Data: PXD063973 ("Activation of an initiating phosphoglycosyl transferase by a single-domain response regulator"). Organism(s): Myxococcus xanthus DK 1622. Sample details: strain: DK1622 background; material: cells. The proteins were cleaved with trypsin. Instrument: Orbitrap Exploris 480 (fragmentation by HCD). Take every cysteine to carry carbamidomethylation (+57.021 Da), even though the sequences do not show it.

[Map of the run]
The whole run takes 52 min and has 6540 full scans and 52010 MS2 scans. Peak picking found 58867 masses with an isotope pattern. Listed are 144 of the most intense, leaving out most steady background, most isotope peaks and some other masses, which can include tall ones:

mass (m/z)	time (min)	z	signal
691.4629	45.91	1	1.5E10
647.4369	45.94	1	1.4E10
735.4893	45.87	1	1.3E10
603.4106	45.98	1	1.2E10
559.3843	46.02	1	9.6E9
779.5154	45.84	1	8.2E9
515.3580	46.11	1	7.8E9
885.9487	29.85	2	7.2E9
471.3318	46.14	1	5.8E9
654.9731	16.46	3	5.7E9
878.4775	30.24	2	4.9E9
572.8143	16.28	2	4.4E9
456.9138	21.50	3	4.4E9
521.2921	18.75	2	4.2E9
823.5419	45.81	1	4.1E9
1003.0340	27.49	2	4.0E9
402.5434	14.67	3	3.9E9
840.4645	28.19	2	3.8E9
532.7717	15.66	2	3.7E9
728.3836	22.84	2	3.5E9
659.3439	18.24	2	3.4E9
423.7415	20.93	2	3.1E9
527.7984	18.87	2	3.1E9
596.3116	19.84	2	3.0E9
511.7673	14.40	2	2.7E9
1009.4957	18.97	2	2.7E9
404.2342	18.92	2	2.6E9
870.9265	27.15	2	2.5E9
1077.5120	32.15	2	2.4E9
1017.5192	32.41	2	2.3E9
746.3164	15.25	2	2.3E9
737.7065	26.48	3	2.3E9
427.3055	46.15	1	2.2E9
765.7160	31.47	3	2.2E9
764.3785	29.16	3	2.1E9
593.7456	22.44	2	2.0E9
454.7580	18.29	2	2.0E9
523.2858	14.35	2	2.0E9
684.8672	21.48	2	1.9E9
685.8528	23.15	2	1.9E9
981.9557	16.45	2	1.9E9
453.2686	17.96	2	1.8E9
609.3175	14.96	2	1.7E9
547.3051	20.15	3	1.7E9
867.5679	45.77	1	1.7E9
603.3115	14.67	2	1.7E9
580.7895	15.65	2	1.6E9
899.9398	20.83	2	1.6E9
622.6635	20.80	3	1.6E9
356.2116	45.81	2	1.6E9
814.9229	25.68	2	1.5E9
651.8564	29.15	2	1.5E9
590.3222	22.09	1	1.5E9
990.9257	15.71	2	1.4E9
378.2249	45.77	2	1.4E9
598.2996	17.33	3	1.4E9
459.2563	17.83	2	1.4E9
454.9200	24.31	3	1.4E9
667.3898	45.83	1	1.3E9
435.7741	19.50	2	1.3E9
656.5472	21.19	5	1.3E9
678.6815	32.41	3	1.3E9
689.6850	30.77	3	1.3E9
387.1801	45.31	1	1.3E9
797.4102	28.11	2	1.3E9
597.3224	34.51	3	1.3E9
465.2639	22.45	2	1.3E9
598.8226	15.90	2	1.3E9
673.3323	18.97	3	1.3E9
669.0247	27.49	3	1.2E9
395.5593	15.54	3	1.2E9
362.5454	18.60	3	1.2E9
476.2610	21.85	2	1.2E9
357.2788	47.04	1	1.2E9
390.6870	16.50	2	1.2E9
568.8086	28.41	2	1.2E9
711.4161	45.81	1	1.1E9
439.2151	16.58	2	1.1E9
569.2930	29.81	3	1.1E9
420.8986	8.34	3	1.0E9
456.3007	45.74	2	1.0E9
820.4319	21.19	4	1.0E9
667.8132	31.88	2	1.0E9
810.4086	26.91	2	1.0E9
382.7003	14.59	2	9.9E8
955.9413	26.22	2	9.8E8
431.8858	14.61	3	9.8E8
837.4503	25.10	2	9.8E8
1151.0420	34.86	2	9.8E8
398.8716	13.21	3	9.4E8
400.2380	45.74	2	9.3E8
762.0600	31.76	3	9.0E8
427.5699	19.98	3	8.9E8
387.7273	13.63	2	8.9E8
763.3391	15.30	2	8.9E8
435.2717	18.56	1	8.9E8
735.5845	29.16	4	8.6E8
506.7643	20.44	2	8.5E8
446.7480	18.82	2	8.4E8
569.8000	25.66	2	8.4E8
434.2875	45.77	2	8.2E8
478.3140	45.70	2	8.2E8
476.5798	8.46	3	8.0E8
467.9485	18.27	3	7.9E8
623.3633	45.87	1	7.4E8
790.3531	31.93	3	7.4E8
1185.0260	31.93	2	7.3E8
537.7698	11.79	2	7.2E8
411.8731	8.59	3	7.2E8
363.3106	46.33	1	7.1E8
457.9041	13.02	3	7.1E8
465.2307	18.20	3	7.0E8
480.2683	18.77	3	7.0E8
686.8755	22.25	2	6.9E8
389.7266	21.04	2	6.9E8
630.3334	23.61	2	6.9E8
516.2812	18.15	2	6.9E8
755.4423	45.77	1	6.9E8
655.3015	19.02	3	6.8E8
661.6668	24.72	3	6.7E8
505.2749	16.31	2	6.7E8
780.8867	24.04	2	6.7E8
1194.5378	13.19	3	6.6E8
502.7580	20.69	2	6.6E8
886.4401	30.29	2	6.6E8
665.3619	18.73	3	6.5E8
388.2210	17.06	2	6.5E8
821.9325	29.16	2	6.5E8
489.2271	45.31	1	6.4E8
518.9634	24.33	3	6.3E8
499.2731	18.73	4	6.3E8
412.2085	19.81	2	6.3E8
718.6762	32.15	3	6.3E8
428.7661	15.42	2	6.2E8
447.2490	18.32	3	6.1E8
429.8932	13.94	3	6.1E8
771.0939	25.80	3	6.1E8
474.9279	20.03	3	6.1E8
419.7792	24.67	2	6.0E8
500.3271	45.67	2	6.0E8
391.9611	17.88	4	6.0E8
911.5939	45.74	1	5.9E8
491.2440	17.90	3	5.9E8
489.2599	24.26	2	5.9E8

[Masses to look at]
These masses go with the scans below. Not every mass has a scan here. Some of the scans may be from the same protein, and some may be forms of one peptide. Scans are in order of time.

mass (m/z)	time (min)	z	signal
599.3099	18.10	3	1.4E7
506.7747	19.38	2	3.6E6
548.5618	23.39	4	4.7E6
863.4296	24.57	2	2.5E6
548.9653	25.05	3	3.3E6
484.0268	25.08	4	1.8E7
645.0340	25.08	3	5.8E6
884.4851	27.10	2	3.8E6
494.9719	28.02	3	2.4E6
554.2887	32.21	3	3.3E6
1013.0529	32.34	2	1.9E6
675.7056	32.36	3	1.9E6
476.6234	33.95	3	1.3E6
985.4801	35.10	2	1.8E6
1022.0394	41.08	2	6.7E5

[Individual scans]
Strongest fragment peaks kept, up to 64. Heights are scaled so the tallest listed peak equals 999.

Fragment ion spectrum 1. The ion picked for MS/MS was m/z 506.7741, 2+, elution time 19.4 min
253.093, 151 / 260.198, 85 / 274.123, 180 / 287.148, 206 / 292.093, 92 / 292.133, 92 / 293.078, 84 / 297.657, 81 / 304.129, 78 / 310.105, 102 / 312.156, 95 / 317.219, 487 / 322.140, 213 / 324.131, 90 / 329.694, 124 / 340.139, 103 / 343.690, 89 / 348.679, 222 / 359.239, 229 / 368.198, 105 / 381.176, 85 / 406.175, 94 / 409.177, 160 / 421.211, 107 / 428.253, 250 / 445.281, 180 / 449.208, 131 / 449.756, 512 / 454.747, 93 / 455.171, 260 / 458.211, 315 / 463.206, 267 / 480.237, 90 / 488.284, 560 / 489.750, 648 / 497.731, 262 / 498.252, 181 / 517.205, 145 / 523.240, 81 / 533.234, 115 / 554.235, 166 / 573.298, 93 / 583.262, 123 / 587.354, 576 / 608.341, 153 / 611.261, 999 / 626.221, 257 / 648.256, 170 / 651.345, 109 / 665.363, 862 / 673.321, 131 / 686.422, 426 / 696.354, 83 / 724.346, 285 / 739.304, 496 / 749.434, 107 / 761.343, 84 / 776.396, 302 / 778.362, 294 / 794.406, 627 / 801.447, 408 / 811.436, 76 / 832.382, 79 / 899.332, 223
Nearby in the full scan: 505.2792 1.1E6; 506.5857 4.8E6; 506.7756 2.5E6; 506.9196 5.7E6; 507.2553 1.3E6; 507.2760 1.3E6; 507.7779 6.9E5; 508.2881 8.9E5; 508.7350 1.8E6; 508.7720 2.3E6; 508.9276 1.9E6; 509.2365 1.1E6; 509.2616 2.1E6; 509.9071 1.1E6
Best candidate: NPDVVELAR
Posterior probability: 0.99
Peak annotations:
b3-NH3 310.105
internal PDV 312.156
y3 359.239
b4-NH3 409.177
y8++ 449.756
y4 488.284
y5 587.354
y6 686.422
y7 801.447
Probable second peptide in the scan: MAHDVGIEGYQGLK [z=3] - y2 260.198, y3 317.219, y4 445.281, b4 455.171, y5 608.341, b6 611.261, y6 665.363, b7 724.346, y7 794.406

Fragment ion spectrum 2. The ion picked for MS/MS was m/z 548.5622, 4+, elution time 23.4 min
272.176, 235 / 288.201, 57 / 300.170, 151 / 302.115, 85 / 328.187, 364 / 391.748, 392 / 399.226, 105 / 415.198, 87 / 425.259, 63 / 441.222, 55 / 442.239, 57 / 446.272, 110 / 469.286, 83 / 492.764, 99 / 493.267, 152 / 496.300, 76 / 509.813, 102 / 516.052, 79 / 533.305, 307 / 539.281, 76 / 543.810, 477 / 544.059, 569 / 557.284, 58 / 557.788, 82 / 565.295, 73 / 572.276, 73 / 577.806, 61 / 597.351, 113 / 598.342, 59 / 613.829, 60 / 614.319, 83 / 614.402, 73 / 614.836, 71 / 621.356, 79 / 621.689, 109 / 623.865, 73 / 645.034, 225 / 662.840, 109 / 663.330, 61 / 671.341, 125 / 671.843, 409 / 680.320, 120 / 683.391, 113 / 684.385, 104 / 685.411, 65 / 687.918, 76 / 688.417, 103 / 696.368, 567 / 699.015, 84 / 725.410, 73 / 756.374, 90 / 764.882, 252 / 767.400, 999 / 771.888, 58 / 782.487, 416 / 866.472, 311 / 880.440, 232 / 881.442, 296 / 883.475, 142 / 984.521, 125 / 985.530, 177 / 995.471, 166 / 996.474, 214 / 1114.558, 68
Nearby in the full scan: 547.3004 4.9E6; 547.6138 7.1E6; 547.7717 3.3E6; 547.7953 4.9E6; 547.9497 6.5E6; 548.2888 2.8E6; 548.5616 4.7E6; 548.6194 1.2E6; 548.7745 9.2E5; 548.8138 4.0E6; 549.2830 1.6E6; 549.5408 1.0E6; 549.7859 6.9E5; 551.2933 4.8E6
Best candidate: EKASAESIKLDVHPANLIVR via the M+1 peak
Posterior probability: 0.60
Peak annotations:
internal LDV 328.187
y7++ 391.748
y9++ 509.813
y19++++ 516.052
p-H2O++++ 543.810
p-NH3++++ 544.059
b11-H2O++ 577.806
y5 614.402
y17+++ 621.356
y17+++ M+1 621.689
y11++ 623.865
y18+++ 645.034
y12++ 687.918
y12++ M+1 688.417
b13-NH3++ 696.368
y7 782.487

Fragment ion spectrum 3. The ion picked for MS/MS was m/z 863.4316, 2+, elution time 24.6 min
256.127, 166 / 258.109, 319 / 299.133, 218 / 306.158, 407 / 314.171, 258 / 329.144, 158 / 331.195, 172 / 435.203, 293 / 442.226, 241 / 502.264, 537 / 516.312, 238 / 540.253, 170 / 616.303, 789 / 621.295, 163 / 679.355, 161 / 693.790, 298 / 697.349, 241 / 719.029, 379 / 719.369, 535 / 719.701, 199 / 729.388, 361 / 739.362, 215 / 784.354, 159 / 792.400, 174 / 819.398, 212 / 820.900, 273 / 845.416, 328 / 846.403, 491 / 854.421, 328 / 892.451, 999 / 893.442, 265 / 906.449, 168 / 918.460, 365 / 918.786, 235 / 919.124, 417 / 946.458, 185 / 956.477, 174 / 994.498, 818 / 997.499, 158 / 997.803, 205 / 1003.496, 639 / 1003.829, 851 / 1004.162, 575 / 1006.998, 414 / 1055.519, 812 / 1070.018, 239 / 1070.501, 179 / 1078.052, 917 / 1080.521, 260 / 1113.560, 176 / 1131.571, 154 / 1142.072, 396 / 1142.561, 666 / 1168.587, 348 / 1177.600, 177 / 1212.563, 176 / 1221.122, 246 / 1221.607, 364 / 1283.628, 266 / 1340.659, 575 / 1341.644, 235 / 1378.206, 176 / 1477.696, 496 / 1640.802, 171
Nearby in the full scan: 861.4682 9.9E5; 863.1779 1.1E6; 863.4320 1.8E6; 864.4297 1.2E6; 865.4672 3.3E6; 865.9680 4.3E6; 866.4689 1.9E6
Best candidate: LSGQGDLYYINPTER
Posterior probability: 0.90
Peak annotations:
y4 502.264
y5 616.303
y6 729.388
p-H2O++ 854.421
y7 892.451
y8 1055.519
y9 1168.587
y10 1283.628
y11 1340.659

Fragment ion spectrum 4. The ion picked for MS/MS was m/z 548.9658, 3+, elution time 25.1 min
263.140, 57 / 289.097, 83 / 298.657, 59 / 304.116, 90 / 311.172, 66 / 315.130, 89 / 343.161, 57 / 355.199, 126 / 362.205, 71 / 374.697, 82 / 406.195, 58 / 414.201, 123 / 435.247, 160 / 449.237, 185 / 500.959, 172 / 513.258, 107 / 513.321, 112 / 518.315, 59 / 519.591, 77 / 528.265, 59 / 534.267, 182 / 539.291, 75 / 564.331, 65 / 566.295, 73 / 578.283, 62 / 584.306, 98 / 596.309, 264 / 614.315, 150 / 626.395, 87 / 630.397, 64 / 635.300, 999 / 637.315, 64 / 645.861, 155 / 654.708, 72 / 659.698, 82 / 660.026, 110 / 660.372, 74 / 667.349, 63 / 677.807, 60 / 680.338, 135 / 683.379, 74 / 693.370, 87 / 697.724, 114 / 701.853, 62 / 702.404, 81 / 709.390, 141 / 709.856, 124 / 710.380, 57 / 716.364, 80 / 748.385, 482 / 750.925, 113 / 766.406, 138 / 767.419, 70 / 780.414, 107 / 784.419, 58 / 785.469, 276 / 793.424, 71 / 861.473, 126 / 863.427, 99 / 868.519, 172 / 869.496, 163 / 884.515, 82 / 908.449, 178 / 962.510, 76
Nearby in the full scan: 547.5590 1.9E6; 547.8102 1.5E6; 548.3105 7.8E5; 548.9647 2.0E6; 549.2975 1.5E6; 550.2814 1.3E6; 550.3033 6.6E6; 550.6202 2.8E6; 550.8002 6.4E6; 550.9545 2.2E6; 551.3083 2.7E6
Best candidate: VAPSSAAVTILGESGTGK
Posterior probability: 0.99
Peak annotations:
internal APSS 343.161
b4 355.199
y4 362.205
y8++ 374.697
internal PSSAA 414.201
y5 449.237
b6 513.258
b7-H2O 566.295
y6 578.283
b7 584.306
y7 635.300
y14++ 645.861
b8 683.379
y8 748.385
b9-H2O 766.406
b9 784.419
y9 861.473
y10 962.510

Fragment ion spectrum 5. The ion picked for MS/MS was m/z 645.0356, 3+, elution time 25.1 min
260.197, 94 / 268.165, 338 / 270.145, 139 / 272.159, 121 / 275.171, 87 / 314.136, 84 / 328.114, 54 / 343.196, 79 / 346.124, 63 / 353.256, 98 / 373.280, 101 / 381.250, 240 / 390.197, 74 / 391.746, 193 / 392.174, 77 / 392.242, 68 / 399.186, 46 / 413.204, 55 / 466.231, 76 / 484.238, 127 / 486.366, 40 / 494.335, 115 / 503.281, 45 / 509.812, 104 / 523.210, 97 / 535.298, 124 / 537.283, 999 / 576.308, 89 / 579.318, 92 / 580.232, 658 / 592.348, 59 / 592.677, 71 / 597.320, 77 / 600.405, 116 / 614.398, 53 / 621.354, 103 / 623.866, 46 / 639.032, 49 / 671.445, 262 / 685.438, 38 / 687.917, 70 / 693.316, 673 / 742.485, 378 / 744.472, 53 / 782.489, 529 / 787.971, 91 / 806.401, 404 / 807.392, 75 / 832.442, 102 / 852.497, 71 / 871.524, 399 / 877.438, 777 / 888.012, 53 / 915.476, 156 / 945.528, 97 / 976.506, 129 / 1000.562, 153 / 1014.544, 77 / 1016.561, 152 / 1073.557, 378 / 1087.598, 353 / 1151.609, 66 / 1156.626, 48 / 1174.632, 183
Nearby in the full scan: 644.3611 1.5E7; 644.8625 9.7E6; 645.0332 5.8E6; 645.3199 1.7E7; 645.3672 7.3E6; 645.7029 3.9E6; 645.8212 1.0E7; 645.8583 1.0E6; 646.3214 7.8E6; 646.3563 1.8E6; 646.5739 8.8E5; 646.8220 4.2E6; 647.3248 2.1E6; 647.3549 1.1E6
Best candidate: ASAESIKLDVHPANLIVR
Posterior probability: 0.99
Peak annotations:
y7++ 391.746
y9++ 509.812
b11++ 576.308
y16+++ 592.348
y16+++ M+1 592.677
y5 614.398
y17+++ 621.354
y11++ 623.866
p-H2O+++ 639.032
y6 685.438
y12++ 687.917
y7 782.489
y14++ 787.971
y15++ 852.497
y16++ 888.012
b9 915.476
b10 1014.544
b11 1151.609
Probable second peptide in the scan: SEPVAIIGMGCR [z=2] - b3 314.136, y3 392.174, b4 413.204, b5 484.238, y4 523.210, y5 580.232, b6 597.320, y6 693.316, y7 806.401, y8 877.438, y9 976.506, y10 1073.557

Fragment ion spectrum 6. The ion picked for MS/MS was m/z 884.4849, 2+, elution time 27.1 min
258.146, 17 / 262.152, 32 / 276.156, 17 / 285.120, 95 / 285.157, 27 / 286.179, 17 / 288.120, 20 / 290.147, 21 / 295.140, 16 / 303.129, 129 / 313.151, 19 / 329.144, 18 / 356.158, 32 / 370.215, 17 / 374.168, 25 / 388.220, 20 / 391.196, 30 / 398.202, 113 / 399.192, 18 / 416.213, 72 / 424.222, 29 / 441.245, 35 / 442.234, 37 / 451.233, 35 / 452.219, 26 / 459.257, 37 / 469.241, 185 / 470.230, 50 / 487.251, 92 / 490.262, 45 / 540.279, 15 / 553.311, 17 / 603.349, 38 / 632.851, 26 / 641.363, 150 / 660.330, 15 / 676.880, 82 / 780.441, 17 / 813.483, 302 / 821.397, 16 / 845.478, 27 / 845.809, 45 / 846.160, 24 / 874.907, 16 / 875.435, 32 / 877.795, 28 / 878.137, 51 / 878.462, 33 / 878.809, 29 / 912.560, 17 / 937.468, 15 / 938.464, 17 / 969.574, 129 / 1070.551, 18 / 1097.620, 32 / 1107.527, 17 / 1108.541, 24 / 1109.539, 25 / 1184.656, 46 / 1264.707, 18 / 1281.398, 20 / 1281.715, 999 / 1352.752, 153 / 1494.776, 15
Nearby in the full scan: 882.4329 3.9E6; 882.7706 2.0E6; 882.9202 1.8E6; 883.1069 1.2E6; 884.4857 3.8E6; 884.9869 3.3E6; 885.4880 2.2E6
Best candidate: SNTLAPSQGVPIIVESR
Posterior probability: 0.99
Peak annotations:
y2 262.152
b3-H2O 285.120
internal QGV 285.157
internal TLA 286.179
internal PSQ-H2O 295.140
b3 303.129
internal PSQ 313.151
y3-NH3 374.168
a4 388.220
y3 391.196
b4-H2O 398.202
b4-NH3 399.192
b4 416.213
a5 459.257
b5-H2O 469.241
b5-NH3 470.230
b5 487.251
y4 490.262
y5 603.349
y12-NH3++ 632.851
y12++ 641.363
y13++ 676.880
y7 813.483
y8 912.560
b10-H2O 937.468
b10-NH3 938.464
y9 969.574
y10 1097.620
y11 1184.656
y12 1281.715
y13 1352.752

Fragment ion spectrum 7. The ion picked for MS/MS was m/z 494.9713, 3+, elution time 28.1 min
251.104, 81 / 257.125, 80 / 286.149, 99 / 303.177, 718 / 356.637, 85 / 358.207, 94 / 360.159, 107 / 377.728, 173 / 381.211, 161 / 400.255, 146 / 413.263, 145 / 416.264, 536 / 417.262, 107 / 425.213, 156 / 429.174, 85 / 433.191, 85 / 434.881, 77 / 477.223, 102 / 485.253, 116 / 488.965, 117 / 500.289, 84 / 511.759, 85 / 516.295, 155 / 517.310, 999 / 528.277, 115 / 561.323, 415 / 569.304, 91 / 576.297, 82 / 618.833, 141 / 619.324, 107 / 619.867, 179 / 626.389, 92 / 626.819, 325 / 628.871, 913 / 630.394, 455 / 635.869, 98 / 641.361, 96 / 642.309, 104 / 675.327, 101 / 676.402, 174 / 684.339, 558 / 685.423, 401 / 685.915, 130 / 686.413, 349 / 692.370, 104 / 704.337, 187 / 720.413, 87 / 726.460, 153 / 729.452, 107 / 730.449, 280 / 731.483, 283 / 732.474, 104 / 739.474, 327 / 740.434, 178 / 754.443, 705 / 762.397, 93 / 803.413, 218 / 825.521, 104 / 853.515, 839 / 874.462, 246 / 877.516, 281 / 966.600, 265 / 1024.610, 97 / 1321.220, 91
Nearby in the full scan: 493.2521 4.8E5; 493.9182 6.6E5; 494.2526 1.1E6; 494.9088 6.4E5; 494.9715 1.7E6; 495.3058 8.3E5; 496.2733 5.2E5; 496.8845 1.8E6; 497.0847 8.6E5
Best candidate: LLLREEVLTLGAR
Posterior probability: 0.99
Peak annotations:
y3-NH3 286.149
y3 303.177
b6++ 377.728
y4 416.264
p-H2O+++ 488.965
y5-NH3 500.289
y5 517.310
internal LREE 528.277
y11-H2O++ 619.867
y11++ 628.871
y6 630.394
y12-H2O++ 676.402
b6 754.443
a7 825.521
b7 853.515
b8 966.600

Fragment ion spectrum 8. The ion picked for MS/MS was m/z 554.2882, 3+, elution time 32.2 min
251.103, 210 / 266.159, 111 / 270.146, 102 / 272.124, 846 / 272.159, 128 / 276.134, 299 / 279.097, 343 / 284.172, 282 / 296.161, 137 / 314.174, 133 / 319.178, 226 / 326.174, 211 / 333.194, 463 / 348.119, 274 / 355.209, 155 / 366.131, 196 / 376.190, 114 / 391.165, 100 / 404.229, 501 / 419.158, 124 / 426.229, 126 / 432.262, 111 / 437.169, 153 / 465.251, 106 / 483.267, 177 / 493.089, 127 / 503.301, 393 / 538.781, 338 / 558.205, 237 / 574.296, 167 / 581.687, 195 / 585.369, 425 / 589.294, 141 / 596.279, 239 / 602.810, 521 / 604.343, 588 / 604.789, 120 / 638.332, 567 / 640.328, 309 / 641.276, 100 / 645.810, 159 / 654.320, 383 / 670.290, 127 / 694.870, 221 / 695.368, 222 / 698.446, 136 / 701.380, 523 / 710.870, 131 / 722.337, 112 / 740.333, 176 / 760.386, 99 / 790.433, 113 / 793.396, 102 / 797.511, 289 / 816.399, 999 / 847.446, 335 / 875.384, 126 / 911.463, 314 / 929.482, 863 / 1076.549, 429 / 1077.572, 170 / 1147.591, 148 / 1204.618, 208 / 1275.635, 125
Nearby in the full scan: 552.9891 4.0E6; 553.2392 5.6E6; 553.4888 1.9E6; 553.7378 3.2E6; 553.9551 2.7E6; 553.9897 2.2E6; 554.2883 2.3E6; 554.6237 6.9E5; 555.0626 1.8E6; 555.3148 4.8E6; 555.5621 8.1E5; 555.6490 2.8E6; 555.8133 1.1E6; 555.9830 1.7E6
Best candidate: AAELAGAFLDFAQAHK via the M+1 peak
Posterior probability: 0.99
Peak annotations:
y2-H2O 266.159
b3 272.124
internal GAF 276.134
y2 284.172
internal AEL-H2O 296.161
internal AEL 314.174
y3 355.209
y8++ 465.251
y4 483.267
y9++ 538.781
y10++ 574.296
y11++ 602.810
y12++ 638.332
y13++ 694.870
y13++ M+1 695.368
y6 701.380
y7 816.399
y8 929.482
y9 1076.549
y10 1147.591
y11 1204.618
y12 1275.635

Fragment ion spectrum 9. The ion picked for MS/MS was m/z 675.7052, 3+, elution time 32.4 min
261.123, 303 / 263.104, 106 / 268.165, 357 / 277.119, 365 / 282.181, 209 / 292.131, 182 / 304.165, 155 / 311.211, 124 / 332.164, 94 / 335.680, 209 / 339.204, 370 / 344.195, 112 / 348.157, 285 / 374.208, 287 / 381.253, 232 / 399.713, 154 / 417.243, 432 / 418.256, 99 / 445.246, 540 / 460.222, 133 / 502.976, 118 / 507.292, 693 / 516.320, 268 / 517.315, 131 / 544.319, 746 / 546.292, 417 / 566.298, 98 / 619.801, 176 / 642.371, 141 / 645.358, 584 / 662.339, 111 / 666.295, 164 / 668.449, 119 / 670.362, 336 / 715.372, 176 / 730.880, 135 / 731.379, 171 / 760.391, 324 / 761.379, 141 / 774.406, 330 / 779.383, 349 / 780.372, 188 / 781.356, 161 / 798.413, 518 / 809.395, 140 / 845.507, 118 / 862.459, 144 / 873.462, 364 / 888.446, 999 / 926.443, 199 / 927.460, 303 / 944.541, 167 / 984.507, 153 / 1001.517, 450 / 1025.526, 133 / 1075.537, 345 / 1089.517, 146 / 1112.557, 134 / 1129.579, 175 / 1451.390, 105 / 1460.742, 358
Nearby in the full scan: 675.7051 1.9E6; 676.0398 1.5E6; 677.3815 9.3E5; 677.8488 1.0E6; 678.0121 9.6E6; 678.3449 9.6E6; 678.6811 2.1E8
Best candidate: LIPAVAPAYQLNEVELER
Posterior probability: 0.99
Peak annotations:
internal PAV 268.165
internal IPA 282.181
y2 304.165
internal PAY 332.164
internal PAVA 339.204
internal IPAV 381.253
y3 417.243
internal PAYQ 460.222
internal PAVAPA 507.292
y4 546.292
y5 645.358
y12++ 730.880
y12++ M+1 731.379
y6 774.406
y7 888.446
y8-NH3 984.507
y8 1001.517
y9-NH3 1112.557
y9 1129.579
y12 1460.742

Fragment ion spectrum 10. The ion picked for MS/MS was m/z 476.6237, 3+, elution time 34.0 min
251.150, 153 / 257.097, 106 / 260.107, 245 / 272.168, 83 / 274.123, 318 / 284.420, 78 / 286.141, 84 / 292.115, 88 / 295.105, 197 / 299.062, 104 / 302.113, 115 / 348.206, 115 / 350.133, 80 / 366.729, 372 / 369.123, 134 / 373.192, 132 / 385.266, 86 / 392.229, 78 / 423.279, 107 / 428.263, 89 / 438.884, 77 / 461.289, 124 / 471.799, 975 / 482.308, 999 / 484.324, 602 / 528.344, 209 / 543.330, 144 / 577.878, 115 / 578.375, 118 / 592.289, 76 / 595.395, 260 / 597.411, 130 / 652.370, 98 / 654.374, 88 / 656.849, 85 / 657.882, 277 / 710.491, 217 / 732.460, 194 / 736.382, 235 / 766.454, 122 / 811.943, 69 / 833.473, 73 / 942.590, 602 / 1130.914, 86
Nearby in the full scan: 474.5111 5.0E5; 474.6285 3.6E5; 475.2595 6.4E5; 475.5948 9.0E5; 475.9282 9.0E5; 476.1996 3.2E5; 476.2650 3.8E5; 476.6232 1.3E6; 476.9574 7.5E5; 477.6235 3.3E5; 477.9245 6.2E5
Best candidate: LCVIPLHLPPLR
Posterior probability: 0.99
Peak annotations:
internal LH 251.150
internal CV 260.107
b2 274.123
internal PLH 348.206
y6++ 366.729
b3 373.192
y7++ 423.279
internal IPLH 461.289
y8++ 471.799
y4 482.308
y9++ 528.344
y10++ 577.878
y5-NH3 578.375
y5 595.395
y11++ 657.882
y6 732.460
b7 833.473
y8 942.590

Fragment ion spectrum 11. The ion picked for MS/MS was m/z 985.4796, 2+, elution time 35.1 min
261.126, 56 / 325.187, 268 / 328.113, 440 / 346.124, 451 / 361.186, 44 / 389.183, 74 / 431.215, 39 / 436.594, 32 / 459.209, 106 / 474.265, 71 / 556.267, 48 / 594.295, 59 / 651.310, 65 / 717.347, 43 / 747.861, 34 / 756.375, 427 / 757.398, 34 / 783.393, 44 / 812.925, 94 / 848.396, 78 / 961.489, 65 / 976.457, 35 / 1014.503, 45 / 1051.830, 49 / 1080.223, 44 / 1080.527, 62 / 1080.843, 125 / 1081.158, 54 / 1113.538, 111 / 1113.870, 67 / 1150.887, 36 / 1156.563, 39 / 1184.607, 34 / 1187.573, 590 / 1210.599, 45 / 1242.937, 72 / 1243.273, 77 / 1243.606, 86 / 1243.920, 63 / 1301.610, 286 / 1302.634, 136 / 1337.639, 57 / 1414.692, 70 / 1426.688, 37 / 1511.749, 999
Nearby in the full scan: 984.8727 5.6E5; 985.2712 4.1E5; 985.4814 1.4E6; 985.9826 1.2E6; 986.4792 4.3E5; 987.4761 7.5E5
Best candidate: DTEIPINPELMQDIADR
Posterior probability: 0.99
Peak annotations:
internal PIN 325.187
b3-H2O 328.113
b3 346.124
y3 361.186
a4 431.215
b4 459.209
y4 474.265
b5 556.267
y10++ 594.295
y11++ 651.310
y6 717.347
y13-NH3++ 747.861
y13++ 756.375
b7 783.393
y14++ 812.925
y7 848.396
y8 961.489
p-H2O++ 976.457
y10 1187.573
y11 1301.610
y12 1414.692
y13 1511.749

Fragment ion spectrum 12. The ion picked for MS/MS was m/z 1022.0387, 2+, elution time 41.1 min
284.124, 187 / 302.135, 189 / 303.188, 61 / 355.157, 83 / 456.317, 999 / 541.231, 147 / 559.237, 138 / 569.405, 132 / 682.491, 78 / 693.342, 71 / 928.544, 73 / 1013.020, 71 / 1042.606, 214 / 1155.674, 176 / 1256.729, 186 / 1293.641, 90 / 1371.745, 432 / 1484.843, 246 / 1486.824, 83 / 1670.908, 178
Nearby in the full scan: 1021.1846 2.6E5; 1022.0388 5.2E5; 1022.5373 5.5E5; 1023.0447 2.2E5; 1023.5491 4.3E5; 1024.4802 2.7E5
Best candidate: ATEAGELDTLNDMLLPLVK
Posterior probability: 0.99
Peak annotations:
b3-H2O 284.124
b3 302.135
b4-H2O 355.157
y4 456.317
b6-H2O 541.231
b6 559.237
y5 569.405
y6 682.491
y8 928.544
p-H2O++ 1013.020
y9 1042.606
y10 1155.674
y11 1256.729
y12 1371.745
y13 1484.843
y15 1670.908

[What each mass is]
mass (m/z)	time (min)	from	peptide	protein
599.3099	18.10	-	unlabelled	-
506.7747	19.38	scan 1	NPDVVELAR	argH
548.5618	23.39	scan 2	EKASAESIKLDVHPANLIVR via the M+1 peak (uncertain)	Response regulator (Q1CXX8), if the peptide is right
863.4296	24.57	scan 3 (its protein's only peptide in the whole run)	LSGQGDLYYINPTER	Membrane protein (Q1DF62) (rests on one peptide)
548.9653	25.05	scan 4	VAPSSAAVTILGESGTGK	Sigma-54 dependent transcriptional regulator, Fis family (Q1D9F3)
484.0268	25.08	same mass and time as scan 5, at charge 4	ASAESIKLDVHPANLIVR	Response regulator (Q1CXX8)
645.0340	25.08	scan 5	ASAESIKLDVHPANLIVR	Response regulator (Q1CXX8)
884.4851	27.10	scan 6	SNTLAPSQGVPIIVESR	Cytochrome P450 family protein (Q1D5F0)
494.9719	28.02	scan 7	LLLREEVLTLGAR	argH
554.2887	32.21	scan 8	AAELAGAFLDFAQAHK via the M+1 peak	argH
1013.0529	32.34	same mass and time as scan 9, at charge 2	LIPAVAPAYQLNEVELER	Response regulator (Q1CXX8)
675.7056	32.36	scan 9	LIPAVAPAYQLNEVELER	Response regulator (Q1CXX8)
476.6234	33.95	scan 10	LCVIPLHLPPLR	Sigma-54 dependent transcriptional regulator, Fis family (Q1D9F3)
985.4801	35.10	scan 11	DTEIPINPELMQDIADR	batA
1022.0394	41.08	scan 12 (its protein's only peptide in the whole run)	ATEAGELDTLNDMLLPLVK	Acyl-CoA dehydrogenase (Q1DF80) (rests on one peptide)

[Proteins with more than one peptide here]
- Scans 1, 7 and 8: 3 peptides of Argininosuccinate lyase (argH, Q1D262). These scans cover residues 120-148 and 287-295 of its 449 residues.
- Scans 4 and 10: 2 peptides of Sigma-54 dependent transcriptional regulator, Fis family (MXAN_2501, Q1D9F3). These scans cover residues 248-265 and 392-403 of its 546 residues.
- Scans 5 and 9: 2 peptides of Response regulator (MXAN_6627, Q1CXX8). These scans cover residues 369-386 and 407-424 of its 470 residues. Scan 2 may belong here too.